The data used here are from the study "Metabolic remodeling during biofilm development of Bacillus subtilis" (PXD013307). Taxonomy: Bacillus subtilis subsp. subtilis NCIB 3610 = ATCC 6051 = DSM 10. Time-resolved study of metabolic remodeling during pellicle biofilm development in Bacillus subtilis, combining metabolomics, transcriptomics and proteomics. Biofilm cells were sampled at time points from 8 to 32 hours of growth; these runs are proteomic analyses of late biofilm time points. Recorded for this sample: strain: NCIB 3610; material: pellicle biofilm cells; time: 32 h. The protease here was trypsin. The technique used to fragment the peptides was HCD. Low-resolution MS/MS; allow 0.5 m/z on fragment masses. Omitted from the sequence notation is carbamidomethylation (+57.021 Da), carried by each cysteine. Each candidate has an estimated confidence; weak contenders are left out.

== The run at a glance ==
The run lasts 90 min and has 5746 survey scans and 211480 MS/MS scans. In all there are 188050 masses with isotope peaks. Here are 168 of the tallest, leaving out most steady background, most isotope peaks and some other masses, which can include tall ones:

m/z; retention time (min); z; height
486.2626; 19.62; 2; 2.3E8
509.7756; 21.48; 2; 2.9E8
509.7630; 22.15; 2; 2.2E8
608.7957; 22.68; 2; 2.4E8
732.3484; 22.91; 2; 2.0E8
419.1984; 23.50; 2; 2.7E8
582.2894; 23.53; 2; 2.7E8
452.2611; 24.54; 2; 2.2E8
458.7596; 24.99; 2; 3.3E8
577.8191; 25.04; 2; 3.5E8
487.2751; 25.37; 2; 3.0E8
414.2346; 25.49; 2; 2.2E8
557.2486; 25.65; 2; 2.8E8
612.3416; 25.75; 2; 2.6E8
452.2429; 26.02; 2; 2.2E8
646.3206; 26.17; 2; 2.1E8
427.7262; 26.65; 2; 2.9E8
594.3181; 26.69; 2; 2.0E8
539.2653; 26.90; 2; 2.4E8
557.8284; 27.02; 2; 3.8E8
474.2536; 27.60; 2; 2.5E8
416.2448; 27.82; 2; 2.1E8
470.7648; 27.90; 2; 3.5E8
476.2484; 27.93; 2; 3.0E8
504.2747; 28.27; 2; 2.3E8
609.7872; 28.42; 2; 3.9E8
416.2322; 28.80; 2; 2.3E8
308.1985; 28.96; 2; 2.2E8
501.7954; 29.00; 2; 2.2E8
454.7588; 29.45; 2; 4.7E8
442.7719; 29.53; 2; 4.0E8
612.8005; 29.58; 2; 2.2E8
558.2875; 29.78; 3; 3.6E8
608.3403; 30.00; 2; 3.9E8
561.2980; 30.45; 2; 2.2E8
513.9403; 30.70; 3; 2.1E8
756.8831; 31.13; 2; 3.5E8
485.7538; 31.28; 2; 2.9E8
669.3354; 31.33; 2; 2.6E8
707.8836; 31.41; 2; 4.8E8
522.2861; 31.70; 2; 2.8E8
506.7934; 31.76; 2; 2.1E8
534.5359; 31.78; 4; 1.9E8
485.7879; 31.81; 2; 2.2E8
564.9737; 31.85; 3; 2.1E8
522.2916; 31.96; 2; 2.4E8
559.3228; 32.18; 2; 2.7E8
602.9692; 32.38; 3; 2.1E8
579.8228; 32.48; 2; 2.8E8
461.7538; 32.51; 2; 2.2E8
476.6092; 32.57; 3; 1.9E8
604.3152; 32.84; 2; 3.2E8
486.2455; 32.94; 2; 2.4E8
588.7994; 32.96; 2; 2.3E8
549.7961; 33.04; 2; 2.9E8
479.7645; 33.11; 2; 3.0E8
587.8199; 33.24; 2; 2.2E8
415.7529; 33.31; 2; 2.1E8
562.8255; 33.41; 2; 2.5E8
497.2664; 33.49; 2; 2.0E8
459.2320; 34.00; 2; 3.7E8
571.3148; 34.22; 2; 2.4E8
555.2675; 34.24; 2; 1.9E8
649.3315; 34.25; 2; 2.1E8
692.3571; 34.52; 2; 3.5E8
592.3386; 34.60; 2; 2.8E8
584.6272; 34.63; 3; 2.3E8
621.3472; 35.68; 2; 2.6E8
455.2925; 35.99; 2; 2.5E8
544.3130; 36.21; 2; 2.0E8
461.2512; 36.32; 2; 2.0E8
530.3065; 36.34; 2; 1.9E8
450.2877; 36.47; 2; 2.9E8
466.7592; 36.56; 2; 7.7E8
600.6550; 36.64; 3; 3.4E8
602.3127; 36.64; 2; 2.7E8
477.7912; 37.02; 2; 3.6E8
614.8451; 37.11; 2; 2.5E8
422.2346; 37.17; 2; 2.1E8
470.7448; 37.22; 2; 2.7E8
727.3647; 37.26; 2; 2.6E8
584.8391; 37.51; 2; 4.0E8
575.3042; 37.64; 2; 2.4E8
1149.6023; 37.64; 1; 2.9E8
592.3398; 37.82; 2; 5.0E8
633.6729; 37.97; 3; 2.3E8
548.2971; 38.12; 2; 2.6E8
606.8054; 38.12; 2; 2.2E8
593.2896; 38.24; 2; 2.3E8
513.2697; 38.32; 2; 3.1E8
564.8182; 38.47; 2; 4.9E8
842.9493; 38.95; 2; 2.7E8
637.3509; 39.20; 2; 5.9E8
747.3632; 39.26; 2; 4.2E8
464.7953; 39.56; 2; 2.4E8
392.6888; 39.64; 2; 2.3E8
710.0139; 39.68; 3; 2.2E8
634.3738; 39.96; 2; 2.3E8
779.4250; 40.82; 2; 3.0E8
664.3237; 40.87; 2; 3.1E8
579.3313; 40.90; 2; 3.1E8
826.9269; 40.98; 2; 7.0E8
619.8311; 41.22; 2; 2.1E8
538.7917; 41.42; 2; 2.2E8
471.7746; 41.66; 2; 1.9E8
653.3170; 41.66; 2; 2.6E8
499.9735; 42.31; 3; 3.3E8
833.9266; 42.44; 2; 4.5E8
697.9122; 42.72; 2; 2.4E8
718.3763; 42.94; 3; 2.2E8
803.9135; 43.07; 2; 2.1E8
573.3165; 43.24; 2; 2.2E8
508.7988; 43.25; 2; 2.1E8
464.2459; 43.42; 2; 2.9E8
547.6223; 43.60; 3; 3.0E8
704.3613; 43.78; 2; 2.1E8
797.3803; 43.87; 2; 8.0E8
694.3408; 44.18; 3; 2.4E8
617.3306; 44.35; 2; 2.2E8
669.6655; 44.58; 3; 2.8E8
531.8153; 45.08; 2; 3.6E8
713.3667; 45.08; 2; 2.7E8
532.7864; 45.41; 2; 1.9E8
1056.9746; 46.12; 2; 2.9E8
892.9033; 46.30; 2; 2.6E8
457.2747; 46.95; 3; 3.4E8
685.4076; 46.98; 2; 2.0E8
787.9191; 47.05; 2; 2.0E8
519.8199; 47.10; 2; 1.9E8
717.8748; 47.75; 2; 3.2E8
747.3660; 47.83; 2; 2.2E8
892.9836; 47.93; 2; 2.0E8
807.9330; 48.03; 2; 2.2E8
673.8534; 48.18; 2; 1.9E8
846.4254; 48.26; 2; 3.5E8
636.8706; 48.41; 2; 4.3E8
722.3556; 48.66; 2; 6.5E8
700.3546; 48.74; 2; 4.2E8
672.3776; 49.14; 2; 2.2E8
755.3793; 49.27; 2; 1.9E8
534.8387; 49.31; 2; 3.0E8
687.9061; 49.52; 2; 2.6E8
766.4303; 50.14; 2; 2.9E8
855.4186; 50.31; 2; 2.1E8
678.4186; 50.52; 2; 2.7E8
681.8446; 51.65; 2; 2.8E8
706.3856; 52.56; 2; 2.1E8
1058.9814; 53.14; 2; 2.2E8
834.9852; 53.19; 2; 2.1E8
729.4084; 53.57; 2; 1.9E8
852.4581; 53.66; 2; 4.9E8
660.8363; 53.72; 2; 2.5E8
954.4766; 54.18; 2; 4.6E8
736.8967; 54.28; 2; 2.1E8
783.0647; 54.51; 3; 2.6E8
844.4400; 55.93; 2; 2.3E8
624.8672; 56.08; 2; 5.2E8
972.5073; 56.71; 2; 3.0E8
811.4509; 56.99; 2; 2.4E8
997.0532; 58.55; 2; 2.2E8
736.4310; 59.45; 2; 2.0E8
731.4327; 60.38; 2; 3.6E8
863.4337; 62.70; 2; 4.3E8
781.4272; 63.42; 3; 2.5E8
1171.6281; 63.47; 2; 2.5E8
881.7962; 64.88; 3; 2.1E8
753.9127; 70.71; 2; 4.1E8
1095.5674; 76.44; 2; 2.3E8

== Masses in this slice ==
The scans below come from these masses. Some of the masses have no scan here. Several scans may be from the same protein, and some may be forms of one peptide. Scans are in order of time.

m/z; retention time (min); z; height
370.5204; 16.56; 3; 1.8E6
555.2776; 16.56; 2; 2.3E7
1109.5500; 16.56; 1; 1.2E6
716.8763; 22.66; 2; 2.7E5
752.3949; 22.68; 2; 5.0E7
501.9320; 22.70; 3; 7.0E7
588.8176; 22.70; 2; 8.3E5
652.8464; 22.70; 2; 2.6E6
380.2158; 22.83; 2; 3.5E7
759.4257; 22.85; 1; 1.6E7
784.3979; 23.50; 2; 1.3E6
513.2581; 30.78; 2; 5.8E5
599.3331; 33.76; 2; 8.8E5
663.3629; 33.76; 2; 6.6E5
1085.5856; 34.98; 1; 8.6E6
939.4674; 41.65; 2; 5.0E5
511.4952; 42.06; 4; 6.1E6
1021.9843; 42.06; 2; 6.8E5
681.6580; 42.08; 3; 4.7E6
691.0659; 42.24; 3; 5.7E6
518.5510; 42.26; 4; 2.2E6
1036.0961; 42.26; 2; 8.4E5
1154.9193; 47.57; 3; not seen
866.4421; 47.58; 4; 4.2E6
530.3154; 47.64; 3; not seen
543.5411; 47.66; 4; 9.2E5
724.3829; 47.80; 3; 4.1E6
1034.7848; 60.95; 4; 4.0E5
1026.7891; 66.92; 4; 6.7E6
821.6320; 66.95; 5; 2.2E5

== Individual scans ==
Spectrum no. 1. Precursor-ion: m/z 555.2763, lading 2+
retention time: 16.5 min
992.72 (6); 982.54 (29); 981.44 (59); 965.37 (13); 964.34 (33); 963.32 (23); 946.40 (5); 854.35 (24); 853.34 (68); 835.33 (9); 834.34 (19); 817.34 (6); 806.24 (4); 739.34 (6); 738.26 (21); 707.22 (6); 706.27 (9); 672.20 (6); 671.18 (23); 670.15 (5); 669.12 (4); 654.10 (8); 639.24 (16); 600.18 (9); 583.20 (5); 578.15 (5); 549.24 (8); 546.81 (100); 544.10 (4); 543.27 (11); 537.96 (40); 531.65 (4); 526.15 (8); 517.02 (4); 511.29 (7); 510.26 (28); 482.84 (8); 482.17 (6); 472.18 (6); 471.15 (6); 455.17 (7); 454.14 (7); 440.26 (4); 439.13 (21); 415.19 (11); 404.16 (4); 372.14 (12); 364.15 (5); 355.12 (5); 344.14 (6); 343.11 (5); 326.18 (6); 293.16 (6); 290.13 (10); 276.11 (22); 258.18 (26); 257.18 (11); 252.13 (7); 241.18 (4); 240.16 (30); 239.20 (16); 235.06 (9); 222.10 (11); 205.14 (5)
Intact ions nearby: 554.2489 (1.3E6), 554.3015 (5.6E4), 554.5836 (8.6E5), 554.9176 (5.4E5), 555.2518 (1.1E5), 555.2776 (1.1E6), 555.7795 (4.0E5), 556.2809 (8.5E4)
Sequences that fit:
1. KQDVEAYEK: confident
Protein: Dihydrolipoyllysine-residue succinyltransferase component of 2-oxoglutarate dehydrogenase complex (odhB, P16263)
Interpreted peaks: b2-H2O at 239.20, b2-NH3 at 240.16, b2 at 257.18, y2-H2O at 258.18, y2 at 276.11, a3 at 344.14, b3-NH3 at 355.12, b3 at 372.14, y3 at 439.13, y3 13C at 440.26, b4-NH3 at 454.14, b4 at 471.15, y4 at 510.26, y4 13C at 511.29, b5-NH3 at 583.20, b5 at 600.18, y5 at 639.24, b6 at 671.18, b6 13C at 672.20, y6 at 738.26, y6 13C at 739.34, b7-NH3 at 817.34, b7 at 834.34, y7 at 853.34, y7 13C at 854.35, b8-NH3 at 946.40, b8 at 963.32, y8-NH3 at 964.34, y8-NH3 13C at 965.37, y8 at 981.44, y8 13C at 982.54

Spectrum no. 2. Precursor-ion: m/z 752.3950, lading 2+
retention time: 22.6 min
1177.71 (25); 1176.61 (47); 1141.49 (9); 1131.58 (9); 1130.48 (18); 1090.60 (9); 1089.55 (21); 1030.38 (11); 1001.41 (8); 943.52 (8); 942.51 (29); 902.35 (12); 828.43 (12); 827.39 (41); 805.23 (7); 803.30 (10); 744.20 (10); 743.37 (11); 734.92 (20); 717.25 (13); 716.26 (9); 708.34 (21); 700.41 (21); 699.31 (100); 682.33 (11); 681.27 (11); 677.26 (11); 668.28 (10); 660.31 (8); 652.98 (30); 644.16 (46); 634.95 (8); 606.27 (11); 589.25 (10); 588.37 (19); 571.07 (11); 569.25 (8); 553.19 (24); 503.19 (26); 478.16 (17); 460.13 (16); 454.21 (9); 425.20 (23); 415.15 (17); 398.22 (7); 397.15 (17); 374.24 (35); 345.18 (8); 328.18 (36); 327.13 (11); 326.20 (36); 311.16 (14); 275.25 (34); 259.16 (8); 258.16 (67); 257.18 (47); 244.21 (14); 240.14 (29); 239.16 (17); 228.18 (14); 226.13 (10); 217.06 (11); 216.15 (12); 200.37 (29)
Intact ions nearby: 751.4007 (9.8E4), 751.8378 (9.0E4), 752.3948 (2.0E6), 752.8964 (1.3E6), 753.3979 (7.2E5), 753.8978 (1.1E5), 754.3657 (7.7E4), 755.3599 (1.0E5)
Sequences that fit:
1. AQQSFDKPVEVQK: confident
Protein: Dihydrolipoyllysine-residue succinyltransferase component of 2-oxoglutarate dehydrogenase complex (odhB, P16263)
Interpreted peaks: y2-H2O at 257.18, y2-NH3 at 258.16, y2 at 275.25, b3-NH3 at 311.16, b3 at 328.18, y3 at 374.24, b4-H2O at 397.15, b4 at 415.15, y4 at 503.19, y11 2+ at 652.98, b6-NH3 at 660.31, b6 at 677.26, y6-NH3 at 682.33, y6 at 699.31, y6 13C at 700.41, prec-H2O 2+ at 743.37, b7 at 805.23, y7 at 827.39, y7 13C at 828.43, b8 at 902.35, y8 at 942.51, y8 13C at 943.52, b9 at 1001.41, y9 at 1089.55, y9 13C at 1090.60, b10 at 1130.48, b10 13C at 1131.58, y10 at 1176.61, y10 13C at 1177.71

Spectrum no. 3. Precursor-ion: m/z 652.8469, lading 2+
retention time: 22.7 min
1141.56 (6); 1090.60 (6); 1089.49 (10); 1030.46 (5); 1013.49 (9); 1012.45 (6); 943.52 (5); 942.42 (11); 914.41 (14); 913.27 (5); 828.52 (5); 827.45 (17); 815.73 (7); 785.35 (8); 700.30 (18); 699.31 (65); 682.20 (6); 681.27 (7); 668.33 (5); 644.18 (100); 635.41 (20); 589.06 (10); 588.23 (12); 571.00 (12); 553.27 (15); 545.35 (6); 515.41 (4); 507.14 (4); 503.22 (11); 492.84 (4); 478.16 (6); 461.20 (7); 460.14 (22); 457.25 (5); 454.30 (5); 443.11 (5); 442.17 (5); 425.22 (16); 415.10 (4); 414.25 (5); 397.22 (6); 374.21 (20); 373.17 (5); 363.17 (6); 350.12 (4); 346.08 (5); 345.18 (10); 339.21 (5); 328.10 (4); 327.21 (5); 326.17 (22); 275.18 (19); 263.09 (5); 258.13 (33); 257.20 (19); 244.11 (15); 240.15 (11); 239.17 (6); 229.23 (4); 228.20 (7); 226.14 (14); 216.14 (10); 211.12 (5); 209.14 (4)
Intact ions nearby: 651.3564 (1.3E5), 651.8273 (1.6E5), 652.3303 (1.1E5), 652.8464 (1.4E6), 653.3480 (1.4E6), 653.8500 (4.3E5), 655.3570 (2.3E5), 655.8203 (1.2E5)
Relative to scan 2, the neutral mass is about 199.10 Da lighter. The two peak together, so the shorter may have broken off the longer in the ion source. The peaks in common include scan 2's y2, y3, y4, y6, y7, y8 and y9. Moved by the same mass: scan 2's b4 to 216.14 (b2 here), b6 to 478.16 (b4 here).
Sequences that fit:
1. QSFDKPVEVQK: confident
Protein: Dihydrolipoyllysine-residue succinyltransferase component of 2-oxoglutarate dehydrogenase complex (odhB, P16263)
Interpreted peaks: b2 at 216.14, y2-H2O at 257.20, y2-NH3 at 258.13, y2 at 275.18, b3-H2O at 345.18, y6 2+ at 350.12, b3 at 363.17, y3 at 374.21, y7 2+ at 414.25, b4-H2O at 460.14, b4 at 478.16, y4 at 503.22, y9 2+ at 545.35, b5-H2O at 588.23, prec-H2O 2+ at 644.18, y6-H2O at 681.27, y6 at 699.31, y6 13C at 700.30, b7-NH3 at 785.35, y7 at 827.45, y7 13C at 828.52, b8-H2O at 913.27, b8-NH3 at 914.41, y8 at 942.42, y8 13C at 943.52, b9-H2O at 1012.45, b9-NH3 at 1013.49, b9 at 1030.46, y9 at 1089.49, y9 13C at 1090.60, b10-NH3 at 1141.56

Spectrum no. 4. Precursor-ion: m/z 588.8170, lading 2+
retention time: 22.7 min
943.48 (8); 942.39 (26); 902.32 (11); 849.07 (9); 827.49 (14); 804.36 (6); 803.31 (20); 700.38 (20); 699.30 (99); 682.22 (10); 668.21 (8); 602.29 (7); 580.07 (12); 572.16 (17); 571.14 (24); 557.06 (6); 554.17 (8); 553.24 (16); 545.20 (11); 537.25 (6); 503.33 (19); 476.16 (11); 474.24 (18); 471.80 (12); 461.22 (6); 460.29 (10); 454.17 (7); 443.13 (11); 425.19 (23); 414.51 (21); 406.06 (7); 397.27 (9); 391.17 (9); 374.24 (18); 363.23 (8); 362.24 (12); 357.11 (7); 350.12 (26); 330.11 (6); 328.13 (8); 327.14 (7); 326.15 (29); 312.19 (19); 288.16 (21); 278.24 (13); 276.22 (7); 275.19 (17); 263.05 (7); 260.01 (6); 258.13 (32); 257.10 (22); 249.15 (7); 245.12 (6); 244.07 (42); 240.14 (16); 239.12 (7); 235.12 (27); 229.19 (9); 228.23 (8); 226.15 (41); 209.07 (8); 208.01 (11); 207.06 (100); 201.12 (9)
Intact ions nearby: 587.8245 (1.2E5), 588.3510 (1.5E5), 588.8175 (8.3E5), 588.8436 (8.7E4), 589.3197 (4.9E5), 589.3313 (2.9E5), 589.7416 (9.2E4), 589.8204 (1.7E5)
Against scan 3, this peptide measures about 128.06 Da lighter. The two peak together, so the shorter may have broken off the longer in the ion source. The peaks in common include that scan's y2, y3, y4, y6, y7 and y8. Moved by the same mass: scan 3's b3 to 235.12 (b2 here), b4 to 350.12 (b3 here), b9 to 902.32 (b8 here).
Sequences that fit:
1. SFDKPVEVQK: confident
Protein: Dihydrolipoyllysine-residue succinyltransferase component of 2-oxoglutarate dehydrogenase complex (odhB, P16263)
Interpreted peaks: a2 at 207.06, b2 at 235.12, y2-H2O at 257.10, y2-NH3 at 258.13, y2 at 275.19, b3 at 350.12, y3-NH3 at 357.11, y3 at 374.24, b4-H2O at 460.29, y8 2+ at 471.80, y4 at 503.33, prec-H2O 2+ at 580.07, y5 at 602.29, y6 at 699.30, y6 13C at 700.38, b7 at 803.31, b7 13C at 804.36, y7 at 827.49, b8 at 902.32, y8 at 942.39, y8 13C at 943.48

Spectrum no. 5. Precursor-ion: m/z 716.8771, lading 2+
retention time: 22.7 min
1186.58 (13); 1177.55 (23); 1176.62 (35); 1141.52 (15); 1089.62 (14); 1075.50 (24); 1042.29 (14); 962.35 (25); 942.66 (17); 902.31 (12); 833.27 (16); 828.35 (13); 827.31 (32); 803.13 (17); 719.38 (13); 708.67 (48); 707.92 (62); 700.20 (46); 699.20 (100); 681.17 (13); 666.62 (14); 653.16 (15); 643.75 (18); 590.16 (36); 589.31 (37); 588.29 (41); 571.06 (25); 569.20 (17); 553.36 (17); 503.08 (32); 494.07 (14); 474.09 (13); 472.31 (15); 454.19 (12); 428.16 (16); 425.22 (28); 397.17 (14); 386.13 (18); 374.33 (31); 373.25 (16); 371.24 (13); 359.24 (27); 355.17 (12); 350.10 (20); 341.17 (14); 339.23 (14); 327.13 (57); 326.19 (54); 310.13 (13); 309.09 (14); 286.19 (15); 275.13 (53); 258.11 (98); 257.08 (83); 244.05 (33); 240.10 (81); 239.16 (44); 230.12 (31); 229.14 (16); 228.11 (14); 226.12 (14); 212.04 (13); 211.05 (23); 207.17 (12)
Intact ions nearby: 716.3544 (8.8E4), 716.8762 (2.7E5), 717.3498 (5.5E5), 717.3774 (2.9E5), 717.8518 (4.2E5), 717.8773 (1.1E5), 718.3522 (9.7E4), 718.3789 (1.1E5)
Compared with scan 2, the neutral mass is about 71.04 Da lighter. The two peak together, so the shorter may have broken off the longer in the ion source. The peaks in common include scan 2's y2, y3, y4, y6, y7, y8, y9 and y10. Moved by the same mass: that scan's b3 to 257.08 (b2 here).
Sequences that fit:
1. QQSFDKPVEVQK: confident
Protein: Dihydrolipoyllysine-residue succinyltransferase component of 2-oxoglutarate dehydrogenase complex (odhB, P16263)
Interpreted peaks: a2 at 229.14, b2-H2O at 239.16, b2-NH3 at 240.10, b2 at 257.08, y2 at 275.13, b3-H2O at 326.19, b3-NH3 at 327.13, y6 2+ at 350.10, y3 at 374.33, b4-NH3 at 474.09, y4 at 503.08, b5-H2O at 588.29, y6 at 699.20, y6 13C at 700.20, prec-H2O 2+ at 707.92, prec-NH3 2+ at 708.67, y7 at 827.31, y7 13C at 828.35, y8 at 942.66, y9 at 1089.62, b10-NH3 at 1141.52, y10 at 1176.62, y10 13C at 1177.55

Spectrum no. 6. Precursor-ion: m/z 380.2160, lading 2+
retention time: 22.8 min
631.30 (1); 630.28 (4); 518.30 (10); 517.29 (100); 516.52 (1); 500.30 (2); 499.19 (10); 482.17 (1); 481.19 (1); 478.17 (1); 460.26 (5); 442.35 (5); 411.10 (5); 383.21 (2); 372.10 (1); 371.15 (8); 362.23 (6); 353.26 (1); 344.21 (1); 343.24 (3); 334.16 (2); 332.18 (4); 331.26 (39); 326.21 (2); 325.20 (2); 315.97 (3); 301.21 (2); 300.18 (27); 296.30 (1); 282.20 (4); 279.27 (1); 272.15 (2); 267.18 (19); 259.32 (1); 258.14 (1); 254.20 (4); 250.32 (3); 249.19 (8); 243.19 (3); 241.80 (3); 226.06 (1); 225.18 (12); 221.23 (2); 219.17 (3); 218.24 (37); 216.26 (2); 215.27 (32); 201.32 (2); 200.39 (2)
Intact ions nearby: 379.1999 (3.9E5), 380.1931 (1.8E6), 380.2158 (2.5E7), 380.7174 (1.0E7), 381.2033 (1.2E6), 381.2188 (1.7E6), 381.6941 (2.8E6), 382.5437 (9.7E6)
Sequences that fit:
1. EIGELAK: probable
Protein: Dihydrolipoyllysine-residue succinyltransferase component of 2-oxoglutarate dehydrogenase complex (odhB, P16263)
Interpreted peaks: a2 at 215.27, y2 at 218.24, b2-H2O at 225.18, b2 at 243.19, a3 at 272.15, b3-H2O at 282.20, b3 at 300.18, y3 at 331.26, y4-H2O at 442.35, y4 at 460.26, y5 at 517.29, y5 13C at 518.30

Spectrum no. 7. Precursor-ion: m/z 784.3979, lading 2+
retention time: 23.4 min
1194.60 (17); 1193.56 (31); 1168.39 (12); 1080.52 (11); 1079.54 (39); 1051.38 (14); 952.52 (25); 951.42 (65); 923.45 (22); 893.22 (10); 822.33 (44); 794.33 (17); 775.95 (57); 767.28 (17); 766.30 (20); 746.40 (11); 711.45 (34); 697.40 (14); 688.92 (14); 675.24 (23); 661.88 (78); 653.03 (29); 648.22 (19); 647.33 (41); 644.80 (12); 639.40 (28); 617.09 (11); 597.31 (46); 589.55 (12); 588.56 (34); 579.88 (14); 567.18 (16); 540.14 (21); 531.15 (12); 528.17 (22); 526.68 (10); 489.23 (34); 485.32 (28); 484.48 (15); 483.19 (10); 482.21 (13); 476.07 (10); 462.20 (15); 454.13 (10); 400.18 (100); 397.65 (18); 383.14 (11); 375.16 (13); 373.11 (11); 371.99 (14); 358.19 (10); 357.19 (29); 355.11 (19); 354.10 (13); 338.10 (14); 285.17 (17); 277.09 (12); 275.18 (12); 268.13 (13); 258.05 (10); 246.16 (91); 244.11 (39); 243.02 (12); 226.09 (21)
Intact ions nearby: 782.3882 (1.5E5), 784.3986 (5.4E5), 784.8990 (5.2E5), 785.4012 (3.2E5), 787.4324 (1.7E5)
Sequences that fit:
1. RKDQFFEQNEVK: confident
Protein: Dihydrolipoyllysine-residue succinyltransferase component of 2-oxoglutarate dehydrogenase complex (odhB, P16263)
Interpreted peaks: y2 at 246.16, b2-NH3 at 268.13, b2 at 285.17, y3-H2O at 357.19, y3 at 375.16, b3-NH3 at 383.14, b3 at 400.18, y4 at 489.23, b4 at 528.17, b9 2+ at 597.31, a5 at 647.33, b10 2+ at 661.88, b5 at 675.24, b11 2+ at 711.45, y6 at 746.40, b6 at 822.33, a7 at 923.45, b7 at 951.42, b7 13C at 952.52, b8 at 1079.54, b8 13C at 1080.52, y9 at 1168.39, b9 at 1193.56, b9 13C at 1194.60

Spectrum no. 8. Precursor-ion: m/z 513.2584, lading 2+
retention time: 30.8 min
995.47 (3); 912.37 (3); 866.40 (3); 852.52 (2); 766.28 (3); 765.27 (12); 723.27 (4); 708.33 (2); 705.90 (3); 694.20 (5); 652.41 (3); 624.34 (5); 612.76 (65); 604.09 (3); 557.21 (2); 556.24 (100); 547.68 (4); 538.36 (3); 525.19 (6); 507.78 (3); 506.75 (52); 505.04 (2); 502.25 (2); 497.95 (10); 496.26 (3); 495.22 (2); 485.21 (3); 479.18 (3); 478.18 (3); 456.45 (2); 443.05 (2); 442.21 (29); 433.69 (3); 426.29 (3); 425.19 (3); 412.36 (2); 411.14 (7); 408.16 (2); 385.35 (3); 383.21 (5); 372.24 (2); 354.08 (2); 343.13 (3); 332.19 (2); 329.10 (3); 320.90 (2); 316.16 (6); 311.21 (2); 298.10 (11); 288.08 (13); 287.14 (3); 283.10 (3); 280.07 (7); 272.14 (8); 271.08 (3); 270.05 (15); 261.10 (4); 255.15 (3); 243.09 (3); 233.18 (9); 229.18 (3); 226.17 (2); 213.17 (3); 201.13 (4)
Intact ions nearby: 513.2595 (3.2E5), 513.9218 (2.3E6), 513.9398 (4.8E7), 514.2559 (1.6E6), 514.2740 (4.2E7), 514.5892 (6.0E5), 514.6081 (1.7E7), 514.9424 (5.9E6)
Sequences that fit:
1. LFASEMATR: probable
Protein: Probable acyl-CoA dehydrogenase YngJ (yngJ, O34421)
Interpreted peaks: a2 at 233.18, b2-H2O at 243.09, b2 at 261.10, y3-H2O at 329.10, b3 at 332.19, y4 at 478.18, y6 at 694.20, y7 at 765.27, y7 13C at 766.28, y8 at 912.37

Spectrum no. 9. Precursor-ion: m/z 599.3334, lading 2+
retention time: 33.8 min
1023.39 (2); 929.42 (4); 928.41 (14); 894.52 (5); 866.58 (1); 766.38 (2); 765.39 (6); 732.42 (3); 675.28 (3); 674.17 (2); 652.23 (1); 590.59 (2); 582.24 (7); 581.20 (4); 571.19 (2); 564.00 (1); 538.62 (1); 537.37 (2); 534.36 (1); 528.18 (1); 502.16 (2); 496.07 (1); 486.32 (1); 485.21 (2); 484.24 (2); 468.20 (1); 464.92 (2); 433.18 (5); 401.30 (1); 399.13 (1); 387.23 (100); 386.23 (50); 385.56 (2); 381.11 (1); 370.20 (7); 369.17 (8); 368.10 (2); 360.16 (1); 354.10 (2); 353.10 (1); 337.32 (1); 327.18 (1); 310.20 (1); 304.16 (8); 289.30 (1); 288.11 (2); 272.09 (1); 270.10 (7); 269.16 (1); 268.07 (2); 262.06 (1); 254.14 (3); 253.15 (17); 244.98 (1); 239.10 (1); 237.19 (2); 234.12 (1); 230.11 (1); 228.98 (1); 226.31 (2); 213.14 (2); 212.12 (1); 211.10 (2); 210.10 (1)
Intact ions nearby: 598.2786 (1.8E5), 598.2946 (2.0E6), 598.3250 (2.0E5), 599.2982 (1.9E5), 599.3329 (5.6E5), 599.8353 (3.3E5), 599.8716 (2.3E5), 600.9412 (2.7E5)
Sequences that fit:
1. LRPVAIDEER: confident
Protein: Dihydrolipoyllysine-residue succinyltransferase component of 2-oxoglutarate dehydrogenase complex (odhB, P16263)
Interpreted peaks: b2-NH3 at 253.15, b2 at 270.10, y2 at 304.16, y3 at 433.18, y8 2+ at 464.92, b5 at 537.37, y6 at 732.42, b7 at 765.39, b7 13C at 766.38, b8 at 894.52, y8 at 928.41, y8 13C at 929.42

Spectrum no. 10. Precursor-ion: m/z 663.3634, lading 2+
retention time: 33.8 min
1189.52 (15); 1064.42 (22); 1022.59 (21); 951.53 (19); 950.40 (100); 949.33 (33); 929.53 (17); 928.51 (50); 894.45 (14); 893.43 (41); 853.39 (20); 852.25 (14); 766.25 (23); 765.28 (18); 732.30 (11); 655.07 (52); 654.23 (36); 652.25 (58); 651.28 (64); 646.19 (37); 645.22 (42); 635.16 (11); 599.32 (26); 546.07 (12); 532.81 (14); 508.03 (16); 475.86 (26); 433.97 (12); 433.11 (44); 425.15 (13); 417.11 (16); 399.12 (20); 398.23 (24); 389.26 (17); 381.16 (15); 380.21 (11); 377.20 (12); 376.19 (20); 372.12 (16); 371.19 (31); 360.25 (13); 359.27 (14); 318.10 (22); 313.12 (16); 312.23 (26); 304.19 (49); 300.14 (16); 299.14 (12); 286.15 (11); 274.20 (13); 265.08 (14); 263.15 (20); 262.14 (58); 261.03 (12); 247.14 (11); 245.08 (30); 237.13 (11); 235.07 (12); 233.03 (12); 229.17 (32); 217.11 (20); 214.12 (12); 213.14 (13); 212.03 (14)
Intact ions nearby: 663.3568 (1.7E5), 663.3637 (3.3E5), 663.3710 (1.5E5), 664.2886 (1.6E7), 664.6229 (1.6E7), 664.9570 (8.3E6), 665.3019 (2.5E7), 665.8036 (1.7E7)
Relative to scan 9, the neutral mass is about 128.06 Da heavier. The two peak together, so the shorter may have broken off the longer in the ion source. Shared peaks include that scan's y2, y3, y6 and y8. Moved by the same mass: scan 9's b2 to 398.23 (b3 here), b7 to 893.43 (b8 here), b8 to 1022.59 (b9 here).
Sequences that fit:
1. QLRPVAIDEER: confident
Protein: Dihydrolipoyllysine-residue succinyltransferase component of 2-oxoglutarate dehydrogenase complex (odhB, P16263)
Interpreted peaks: y2-H2O at 286.15, y2 at 304.19, b3-H2O at 380.21, b3-NH3 at 381.16, b3 at 398.23, y3 at 433.11, y3 13C at 433.97, y10 2+ at 599.32, prec-H2O 2+ at 654.23, y6 at 732.30, b8 at 893.43, b8 13C at 894.45, y8 at 928.51, y8 13C at 929.53, b9 at 1022.59

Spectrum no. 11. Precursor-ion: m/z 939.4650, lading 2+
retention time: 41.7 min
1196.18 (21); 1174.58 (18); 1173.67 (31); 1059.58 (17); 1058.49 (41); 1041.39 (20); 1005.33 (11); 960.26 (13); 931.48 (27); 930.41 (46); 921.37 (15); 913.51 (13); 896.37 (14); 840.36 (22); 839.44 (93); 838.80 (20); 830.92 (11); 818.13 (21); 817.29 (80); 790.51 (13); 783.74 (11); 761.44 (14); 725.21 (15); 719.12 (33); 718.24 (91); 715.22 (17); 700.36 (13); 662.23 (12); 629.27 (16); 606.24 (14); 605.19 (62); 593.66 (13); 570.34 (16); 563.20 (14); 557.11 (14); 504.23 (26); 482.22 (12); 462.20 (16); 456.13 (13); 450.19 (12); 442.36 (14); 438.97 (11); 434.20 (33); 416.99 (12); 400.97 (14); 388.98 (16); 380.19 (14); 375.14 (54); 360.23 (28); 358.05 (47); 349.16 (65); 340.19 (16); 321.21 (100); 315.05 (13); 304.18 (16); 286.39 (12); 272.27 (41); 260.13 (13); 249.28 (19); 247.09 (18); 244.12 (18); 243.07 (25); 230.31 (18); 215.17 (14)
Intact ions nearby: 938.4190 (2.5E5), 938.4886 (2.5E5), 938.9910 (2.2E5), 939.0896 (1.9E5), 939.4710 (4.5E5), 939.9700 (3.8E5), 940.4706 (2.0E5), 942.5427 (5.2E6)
Sequences that fit:
1. GAGYIENDQLVLTEAER: confident
Protein: Small, acid-soluble spore protein O (sspO, P71031)
Interpreted peaks: y2 at 304.18, b4 at 349.16, y3 at 375.14, a5 at 434.20, b5 at 462.20, y4 at 504.23, a6 at 563.20, y5 at 605.19, y5 13C at 606.24, y6 at 718.24, y6 13C at 719.12, y7 at 817.29, y7 13C at 818.13, y9 at 1058.49, y9 13C at 1059.58, y10 at 1173.67, y10 13C at 1174.58

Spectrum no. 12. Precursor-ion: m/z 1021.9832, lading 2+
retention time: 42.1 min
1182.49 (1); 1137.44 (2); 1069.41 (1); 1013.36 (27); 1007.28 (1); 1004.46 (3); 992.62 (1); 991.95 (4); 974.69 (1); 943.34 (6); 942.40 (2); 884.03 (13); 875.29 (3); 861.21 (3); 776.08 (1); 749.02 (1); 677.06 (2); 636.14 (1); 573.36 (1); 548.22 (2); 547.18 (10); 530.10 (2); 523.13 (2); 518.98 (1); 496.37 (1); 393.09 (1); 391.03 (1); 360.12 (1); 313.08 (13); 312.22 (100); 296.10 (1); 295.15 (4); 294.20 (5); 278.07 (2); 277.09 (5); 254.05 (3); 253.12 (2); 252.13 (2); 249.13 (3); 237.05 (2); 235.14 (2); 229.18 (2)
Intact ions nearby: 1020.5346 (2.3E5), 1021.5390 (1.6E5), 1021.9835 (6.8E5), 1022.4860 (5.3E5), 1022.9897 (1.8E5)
Sequences that fit:
1. FENRPMMYIALSYDHR: confident
Protein: Dihydrolipoyllysine-residue succinyltransferase component of 2-oxoglutarate dehydrogenase complex (odhB, P16263)
Interpreted peaks: a2 at 249.13, b2 at 277.09, y2-H2O at 294.20, y2 at 312.22, b4-NH3 at 530.10, b4 at 547.18, b4 13C at 548.22, y5 at 677.06, y7 at 861.21, y14 2+ at 884.03, b8 at 1069.41, y9 at 1137.44, b9 at 1182.49

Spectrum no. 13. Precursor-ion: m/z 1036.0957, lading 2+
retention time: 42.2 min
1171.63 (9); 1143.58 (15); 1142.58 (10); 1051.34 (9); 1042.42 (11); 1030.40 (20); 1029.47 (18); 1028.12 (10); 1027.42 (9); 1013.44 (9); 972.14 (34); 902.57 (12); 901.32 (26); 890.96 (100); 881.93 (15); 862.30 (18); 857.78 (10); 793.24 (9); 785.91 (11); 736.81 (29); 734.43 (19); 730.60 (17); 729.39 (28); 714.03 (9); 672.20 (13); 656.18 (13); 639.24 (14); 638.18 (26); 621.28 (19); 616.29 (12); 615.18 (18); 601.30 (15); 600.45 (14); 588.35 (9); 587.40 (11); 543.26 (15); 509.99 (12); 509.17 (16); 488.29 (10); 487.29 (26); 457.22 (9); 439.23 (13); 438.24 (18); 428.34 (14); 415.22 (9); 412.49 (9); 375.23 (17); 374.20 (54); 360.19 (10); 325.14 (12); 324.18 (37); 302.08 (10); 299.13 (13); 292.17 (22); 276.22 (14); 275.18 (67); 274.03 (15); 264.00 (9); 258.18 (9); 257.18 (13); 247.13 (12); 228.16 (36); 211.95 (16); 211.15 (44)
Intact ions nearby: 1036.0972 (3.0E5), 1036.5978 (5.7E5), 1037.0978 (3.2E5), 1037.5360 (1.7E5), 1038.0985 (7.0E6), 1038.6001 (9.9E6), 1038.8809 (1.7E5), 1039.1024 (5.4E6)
Sequences that fit:
1. KYPLLNAEIQGDELIVKK: confident
Protein: Dihydrolipoyllysine-residue succinyltransferase component of 2-oxoglutarate dehydrogenase complex (odhB, P16263)
Interpreted peaks: y2-H2O at 257.18, a2 at 264.00, b2-H2O at 274.03, y2 at 275.18, b2 at 292.17, y3 at 374.20, y3 13C at 375.23, y4 at 487.29, y4 13C at 488.29, a5 at 587.40, y5 at 600.45, b5 at 615.18, b6 or y6 at 729.39, y16 2+ at 890.96, y8 or a8 at 901.32, y17 2+ at 972.14, y9 at 1029.47, y10 at 1142.58

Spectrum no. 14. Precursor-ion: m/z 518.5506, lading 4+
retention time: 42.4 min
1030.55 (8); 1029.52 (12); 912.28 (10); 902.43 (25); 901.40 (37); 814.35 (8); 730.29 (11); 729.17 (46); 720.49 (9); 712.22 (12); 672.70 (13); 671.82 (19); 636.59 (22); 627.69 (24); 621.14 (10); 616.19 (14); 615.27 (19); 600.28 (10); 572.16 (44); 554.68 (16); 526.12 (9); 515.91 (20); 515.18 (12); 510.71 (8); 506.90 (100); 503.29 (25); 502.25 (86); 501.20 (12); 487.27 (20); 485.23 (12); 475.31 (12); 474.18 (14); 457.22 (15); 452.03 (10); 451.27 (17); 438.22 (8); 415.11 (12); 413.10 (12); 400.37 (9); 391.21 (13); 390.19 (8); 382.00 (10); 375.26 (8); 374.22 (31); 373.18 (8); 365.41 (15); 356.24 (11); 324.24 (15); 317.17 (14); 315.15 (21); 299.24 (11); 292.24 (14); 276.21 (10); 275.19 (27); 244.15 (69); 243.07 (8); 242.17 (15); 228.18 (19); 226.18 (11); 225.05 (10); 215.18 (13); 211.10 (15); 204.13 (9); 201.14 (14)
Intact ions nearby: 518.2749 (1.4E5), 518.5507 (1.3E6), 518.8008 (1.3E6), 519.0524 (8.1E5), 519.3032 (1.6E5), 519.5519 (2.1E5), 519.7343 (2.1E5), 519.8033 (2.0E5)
Same neutral mass as scan 13, at another charge and at about the same time. The peaks in common include scan 13's b5, y2, y3, y4, y5 and y9.
Sequences that fit:
1. KYPLLNAEIQGDELIVKK: confident
Protein: Dihydrolipoyllysine-residue succinyltransferase component of 2-oxoglutarate dehydrogenase complex (odhB, P16263)
Interpreted peaks: y4 2+ at 244.15, y2 at 275.19, b6 2+ or y6 2+ at 365.41, y3 at 374.22, y3 13C at 375.26, a4 at 474.18, b4-NH3 at 485.23, y4 at 487.27, b4 at 502.25, b4 13C at 503.29, y9 2+ at 515.18, y10 2+ at 572.16, y5 at 600.28, b5 at 615.27, y12 2+ or b12 2+ at 671.82, y8 at 901.40, y8 13C at 902.43, y9 at 1029.52, y9 13C at 1030.55

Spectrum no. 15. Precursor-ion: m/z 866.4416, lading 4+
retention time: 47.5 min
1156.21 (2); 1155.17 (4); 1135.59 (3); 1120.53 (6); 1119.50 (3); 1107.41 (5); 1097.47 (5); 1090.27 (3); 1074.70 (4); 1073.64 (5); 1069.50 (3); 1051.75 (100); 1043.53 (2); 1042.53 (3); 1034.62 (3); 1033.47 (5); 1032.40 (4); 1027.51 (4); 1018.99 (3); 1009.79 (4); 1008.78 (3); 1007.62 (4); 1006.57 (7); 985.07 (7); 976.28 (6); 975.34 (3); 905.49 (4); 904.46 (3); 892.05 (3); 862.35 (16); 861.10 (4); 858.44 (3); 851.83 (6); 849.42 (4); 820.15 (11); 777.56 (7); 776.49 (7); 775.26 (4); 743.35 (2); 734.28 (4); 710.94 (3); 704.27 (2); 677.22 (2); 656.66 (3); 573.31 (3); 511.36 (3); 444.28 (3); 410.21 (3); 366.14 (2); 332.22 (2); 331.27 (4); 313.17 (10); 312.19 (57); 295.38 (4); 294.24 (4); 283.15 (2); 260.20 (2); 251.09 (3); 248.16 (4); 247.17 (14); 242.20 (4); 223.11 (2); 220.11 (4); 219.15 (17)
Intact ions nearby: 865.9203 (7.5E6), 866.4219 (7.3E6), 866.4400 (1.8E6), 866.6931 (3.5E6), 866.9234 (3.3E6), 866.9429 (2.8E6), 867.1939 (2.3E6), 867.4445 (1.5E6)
Sequences that fit:
1. IQLRPVAIDEERFENRPMMYIALSYDHR: confident
Protein: Dihydrolipoyllysine-residue succinyltransferase component of 2-oxoglutarate dehydrogenase complex (odhB, P16263)
Interpreted peaks: b2 at 242.20, b4-H2O 2+ at 247.17, y2 at 312.19, b4 at 511.36, y5 at 677.22, y19 3+ at 820.15, b9 at 1006.57, b9 13C at 1007.62, b10 at 1135.59

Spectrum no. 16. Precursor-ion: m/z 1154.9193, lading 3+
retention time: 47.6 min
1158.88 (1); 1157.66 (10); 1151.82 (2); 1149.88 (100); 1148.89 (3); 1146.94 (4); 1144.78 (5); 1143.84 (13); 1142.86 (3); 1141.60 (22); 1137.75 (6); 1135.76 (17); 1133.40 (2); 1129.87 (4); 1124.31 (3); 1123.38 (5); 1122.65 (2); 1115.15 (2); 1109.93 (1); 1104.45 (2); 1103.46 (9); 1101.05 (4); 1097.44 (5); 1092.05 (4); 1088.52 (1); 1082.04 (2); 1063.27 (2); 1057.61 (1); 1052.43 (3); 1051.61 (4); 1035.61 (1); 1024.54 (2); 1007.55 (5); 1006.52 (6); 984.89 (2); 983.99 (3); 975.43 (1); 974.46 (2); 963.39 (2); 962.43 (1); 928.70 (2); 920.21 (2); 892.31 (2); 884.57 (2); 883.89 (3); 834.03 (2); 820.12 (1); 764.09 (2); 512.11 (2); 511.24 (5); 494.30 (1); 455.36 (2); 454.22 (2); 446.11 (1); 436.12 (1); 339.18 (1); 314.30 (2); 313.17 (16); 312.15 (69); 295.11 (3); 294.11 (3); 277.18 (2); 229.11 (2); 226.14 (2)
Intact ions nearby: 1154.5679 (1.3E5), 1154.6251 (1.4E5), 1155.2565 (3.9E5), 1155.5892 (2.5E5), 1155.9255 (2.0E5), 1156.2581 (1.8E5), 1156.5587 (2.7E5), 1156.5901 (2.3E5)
Same neutral mass as scan 15, in a different charge state and at about the same time. The peaks in common include scan 15's b4, b9, b10 and y2.
Sequences that fit:
1. IQLRPVAIDEERFENRPMMYIALSYDHR: probable
Protein: Dihydrolipoyllysine-residue succinyltransferase component of 2-oxoglutarate dehydrogenase complex (odhB, P16263)
Interpreted peaks: y2-H2O at 294.11, y2-NH3 at 295.11, y2 at 312.15, b4 at 511.24, b4 13C at 512.11, y14 2+ at 883.89, y8 at 974.46, y8 13C at 975.43, b16 2+ at 983.99, b9 at 1006.52, b10 at 1135.76

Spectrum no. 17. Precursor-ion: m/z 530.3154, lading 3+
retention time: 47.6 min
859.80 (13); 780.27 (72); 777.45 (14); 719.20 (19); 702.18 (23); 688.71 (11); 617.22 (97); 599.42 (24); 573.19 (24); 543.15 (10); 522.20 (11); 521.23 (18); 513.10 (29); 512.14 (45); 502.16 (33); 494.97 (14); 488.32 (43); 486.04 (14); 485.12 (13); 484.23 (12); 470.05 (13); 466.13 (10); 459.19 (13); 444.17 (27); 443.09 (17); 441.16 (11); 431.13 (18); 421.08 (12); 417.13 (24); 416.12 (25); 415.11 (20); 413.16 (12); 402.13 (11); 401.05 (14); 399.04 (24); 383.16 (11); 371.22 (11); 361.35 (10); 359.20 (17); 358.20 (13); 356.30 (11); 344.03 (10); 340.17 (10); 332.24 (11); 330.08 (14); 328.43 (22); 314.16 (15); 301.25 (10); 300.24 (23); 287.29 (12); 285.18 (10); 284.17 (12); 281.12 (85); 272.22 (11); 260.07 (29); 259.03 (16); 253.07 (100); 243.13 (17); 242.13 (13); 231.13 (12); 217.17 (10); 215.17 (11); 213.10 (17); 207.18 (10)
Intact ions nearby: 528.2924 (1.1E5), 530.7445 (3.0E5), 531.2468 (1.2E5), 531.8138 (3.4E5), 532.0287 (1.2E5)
Sequences that fit:
1. IVDGKEAVGFLVTIK: probable
Protein: Dihydrolipoyllysine-residue succinyltransferase component of 2-oxoglutarate dehydrogenase complex (odhB, P16263)
Interpreted peaks: b2 at 213.10, y2 at 260.07, y5 at 573.19, y13 2+ at 688.71, y7 at 777.45

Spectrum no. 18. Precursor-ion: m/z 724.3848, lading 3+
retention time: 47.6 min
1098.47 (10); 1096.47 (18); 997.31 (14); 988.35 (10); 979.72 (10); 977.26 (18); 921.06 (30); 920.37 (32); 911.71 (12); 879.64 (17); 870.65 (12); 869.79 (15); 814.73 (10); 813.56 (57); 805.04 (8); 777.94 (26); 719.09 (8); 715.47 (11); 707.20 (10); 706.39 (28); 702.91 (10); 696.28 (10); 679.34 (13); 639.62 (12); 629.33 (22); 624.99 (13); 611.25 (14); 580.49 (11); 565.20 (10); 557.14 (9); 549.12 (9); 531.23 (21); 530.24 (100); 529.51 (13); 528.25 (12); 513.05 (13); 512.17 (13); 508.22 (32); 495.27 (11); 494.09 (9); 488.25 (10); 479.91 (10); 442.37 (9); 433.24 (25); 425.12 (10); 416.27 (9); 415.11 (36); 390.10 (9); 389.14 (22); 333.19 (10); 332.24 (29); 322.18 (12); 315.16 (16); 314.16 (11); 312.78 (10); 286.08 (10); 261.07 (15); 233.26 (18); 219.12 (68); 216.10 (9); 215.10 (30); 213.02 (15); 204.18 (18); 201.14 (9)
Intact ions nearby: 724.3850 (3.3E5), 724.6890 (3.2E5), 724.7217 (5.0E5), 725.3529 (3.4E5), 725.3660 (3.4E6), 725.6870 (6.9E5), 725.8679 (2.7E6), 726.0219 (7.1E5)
Sequences that fit:
1. AFITIANYFNHHIVPTQGK: confident
Protein: Uncharacterized protein YybH (yybH, P37496)
Interpreted peaks: b2-H2O at 201.14, y2 at 204.18, b2 at 219.12, b3-H2O or y3-H2O at 314.16, y3 or b3 at 332.24, y4 or b4 at 433.24, y5 at 530.24, y5 13C at 531.23, y15 3+ or b15 3+ at 580.49, y6 at 629.33, y11 2+ at 639.62, b12-H2O 2+ at 706.39, b12 2+ at 715.47, y13 2+ at 777.94, y14 2+ at 813.56, y8 at 879.64, y16 2+ or b16 2+ at 920.37, y17 2+ at 977.26

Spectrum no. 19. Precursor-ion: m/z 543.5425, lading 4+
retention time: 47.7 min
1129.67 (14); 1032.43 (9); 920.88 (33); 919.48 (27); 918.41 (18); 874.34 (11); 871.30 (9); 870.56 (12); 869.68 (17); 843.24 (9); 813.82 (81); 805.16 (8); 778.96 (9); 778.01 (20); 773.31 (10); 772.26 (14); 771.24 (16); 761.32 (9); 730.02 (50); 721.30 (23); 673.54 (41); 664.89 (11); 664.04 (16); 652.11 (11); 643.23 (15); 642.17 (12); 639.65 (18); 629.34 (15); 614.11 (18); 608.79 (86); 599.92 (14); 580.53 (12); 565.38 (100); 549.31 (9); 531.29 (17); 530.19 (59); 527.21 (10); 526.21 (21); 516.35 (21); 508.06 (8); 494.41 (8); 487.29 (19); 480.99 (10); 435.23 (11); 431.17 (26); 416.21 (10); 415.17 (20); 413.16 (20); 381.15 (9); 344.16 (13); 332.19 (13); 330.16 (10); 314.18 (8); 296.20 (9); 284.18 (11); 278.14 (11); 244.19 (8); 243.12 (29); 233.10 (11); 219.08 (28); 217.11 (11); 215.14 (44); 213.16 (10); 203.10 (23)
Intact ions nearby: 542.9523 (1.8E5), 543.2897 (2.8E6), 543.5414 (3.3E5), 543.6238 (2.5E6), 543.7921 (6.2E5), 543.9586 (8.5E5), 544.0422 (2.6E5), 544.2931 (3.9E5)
The same neutral mass as scan 18, in a different charge state and at about the same time. Recurring here: that scan's b2, y5, y6, y11 2+, y13 2+ and y14 2+.
Sequences that fit:
1. AFITIANYFNHHIVPTQGK: confident
Protein: Uncharacterized protein YybH (yybH, P37496)
Interpreted peaks: b2 at 219.08, b3-H2O or y3-H2O at 314.18, y3 or b3 at 332.19, b4-H2O or y4-H2O at 415.17, y5 at 530.19, y5 13C at 531.29, y15 3+ or b15 3+ at 580.53, y16 3+ or b16 3+ at 614.11, y6 at 629.34, y11 2+ at 639.65, y13 2+ at 778.01, y14 2+ at 813.82, y16 2+ or b16 2+ at 920.88

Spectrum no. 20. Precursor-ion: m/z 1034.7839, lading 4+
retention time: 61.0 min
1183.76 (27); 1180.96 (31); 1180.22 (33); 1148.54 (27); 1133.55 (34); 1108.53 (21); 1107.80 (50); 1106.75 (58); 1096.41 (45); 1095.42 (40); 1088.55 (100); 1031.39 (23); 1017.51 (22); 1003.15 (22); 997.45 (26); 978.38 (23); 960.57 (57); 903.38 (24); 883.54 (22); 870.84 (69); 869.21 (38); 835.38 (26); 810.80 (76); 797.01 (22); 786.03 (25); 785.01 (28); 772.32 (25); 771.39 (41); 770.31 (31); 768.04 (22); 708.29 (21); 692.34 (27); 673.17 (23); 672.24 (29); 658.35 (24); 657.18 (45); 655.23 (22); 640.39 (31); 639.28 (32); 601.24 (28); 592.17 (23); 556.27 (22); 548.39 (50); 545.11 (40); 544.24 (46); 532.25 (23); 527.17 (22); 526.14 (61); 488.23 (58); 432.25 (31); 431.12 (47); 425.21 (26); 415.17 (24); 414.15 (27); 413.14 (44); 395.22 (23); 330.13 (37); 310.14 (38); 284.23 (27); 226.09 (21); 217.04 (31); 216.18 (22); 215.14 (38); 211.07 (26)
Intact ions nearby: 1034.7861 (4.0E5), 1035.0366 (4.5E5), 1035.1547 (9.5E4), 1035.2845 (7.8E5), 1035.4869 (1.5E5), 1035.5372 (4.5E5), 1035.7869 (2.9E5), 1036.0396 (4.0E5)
Sequences that fit:
1. LTLSELQGGSFTITNGGTFGSLM[Oxidation]STPILNSPQVGILGM[Oxidation]HK: probable
Protein: Dihydrolipoyllysine-residue succinyltransferase component of 2-oxoglutarate dehydrogenase complex (odhB, P16263)
Interpreted peaks: b2 at 215.14, y2 at 284.23, b3-H2O at 310.14, y3-H2O at 413.14, y3 at 431.12, y4 at 488.23, b5 at 544.24, y10 2+ at 548.39, y5 at 601.24, y7 at 771.39, y7 13C at 772.32, y21 2+ at 1106.75, b11 at 1133.55, y22 2+ at 1180.22

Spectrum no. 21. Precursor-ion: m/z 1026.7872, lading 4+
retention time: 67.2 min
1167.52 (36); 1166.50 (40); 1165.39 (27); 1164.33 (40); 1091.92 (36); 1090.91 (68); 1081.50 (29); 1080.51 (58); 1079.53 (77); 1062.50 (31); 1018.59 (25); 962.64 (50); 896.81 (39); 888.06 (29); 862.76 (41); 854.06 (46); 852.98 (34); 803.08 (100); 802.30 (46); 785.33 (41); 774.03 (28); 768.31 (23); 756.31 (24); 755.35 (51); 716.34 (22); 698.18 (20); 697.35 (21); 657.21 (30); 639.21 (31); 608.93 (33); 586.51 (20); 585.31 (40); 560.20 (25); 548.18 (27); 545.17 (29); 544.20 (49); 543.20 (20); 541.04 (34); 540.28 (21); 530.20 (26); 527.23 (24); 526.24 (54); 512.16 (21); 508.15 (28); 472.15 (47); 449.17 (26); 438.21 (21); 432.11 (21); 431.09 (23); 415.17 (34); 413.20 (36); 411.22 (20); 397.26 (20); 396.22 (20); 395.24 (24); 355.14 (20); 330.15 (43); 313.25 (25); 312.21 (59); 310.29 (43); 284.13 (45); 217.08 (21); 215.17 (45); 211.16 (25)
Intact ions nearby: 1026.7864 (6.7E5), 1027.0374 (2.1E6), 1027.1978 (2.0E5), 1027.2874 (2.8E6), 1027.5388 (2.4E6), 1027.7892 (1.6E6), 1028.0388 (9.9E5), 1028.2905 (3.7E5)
Against scan 20, the neutral mass is about 31.99 Da lighter. Recurring here: that scan's b2, b5 and y2. Moved by the same mass, divided by the ion's charge: scan 20's y22 2+ to 1164.33.
Sequences that fit:
1. LTLSELQGGSFTITNGGTFGSLMSTPILNSPQVGILGMHK: confident
Protein: Dihydrolipoyllysine-residue succinyltransferase component of 2-oxoglutarate dehydrogenase complex (odhB, P16263)
Interpreted peaks: b2 at 215.17, y2 at 284.13, y3 or b4 at 415.17, y4 at 472.15, b5-H2O at 526.24, b5-H2O 13C at 527.23, y10 2+ at 540.28, b5 at 544.20, y5 at 585.31, b6 at 657.21, y13 2+ at 697.35, y7 at 755.35, y7 13C at 756.31, b7-NH3 at 768.31, b7 at 785.33, y16 2+ at 852.98, y19 2+ at 1018.59, y20 2+ or y10-NH3 at 1062.50, y10 at 1079.53, y10 13C at 1080.51, y22 2+ at 1164.33, y11 at 1166.50, y11 13C at 1167.52

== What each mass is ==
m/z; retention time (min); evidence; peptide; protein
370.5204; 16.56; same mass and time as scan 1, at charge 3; KQDVEAYEK; odhB
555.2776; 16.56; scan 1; KQDVEAYEK; odhB
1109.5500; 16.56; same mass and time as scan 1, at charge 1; KQDVEAYEK; odhB
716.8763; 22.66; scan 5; QQSFDKPVEVQK; odhB
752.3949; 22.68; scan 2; AQQSFDKPVEVQK; odhB
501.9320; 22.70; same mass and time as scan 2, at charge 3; AQQSFDKPVEVQK; odhB
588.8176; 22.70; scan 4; SFDKPVEVQK; odhB
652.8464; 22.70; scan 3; QSFDKPVEVQK; odhB
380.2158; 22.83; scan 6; EIGELAK; odhB
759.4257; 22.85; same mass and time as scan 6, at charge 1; EIGELAK; odhB
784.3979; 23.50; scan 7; RKDQFFEQNEVK; odhB
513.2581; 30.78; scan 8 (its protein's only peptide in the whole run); LFASEMATR; yngJ (rests on one peptide)
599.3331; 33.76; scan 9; LRPVAIDEER; odhB
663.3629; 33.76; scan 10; QLRPVAIDEER; odhB
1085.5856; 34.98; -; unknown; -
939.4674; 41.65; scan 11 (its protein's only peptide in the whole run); GAGYIENDQLVLTEAER; sspO (rests on one peptide)
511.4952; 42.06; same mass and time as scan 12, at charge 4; FENRPMMYIALSYDHR; odhB
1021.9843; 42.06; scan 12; FENRPMMYIALSYDHR; odhB
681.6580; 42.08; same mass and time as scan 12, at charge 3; FENRPMMYIALSYDHR; odhB
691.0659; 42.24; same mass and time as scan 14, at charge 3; KYPLLNAEIQGDELIVKK; odhB
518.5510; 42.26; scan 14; KYPLLNAEIQGDELIVKK; odhB
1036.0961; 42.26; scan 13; KYPLLNAEIQGDELIVKK; odhB
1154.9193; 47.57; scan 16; IQLRPVAIDEERFENRPMMYIALSYDHR; odhB
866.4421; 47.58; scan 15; IQLRPVAIDEERFENRPMMYIALSYDHR; odhB
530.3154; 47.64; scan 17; IVDGKEAVGFLVTIK; odhB
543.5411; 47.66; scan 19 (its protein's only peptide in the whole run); AFITIANYFNHHIVPTQGK; yybH (rests on one peptide)
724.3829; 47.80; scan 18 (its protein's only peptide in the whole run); AFITIANYFNHHIVPTQGK; yybH (rests on one peptide)
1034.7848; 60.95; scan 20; LTLSELQGGSFTITNGGTFGSLM[Oxidation]STPILNSPQVGILGM[Oxidation]HK; odhB
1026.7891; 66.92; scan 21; LTLSELQGGSFTITNGGTFGSLMSTPILNSPQVGILGMHK; odhB
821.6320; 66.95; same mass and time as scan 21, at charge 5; LTLSELQGGSFTITNGGTFGSLMSTPILNSPQVGILGMHK; odhB

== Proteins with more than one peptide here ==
- Scans 1, 2, 3, 4, 5, 6, 7, 9, 10, 12, 13, 14, 15, 16, 17, 20 and 21: 14 peptides of Dihydrolipoyllysine-residue succinyltransferase component of 2-oxoglutarate dehydrogenase complex (odhB, P16263). These scans cover residues 153-161, 179-191, 231-242, 259-276, 309-315 and 322-404 of its 417 residues.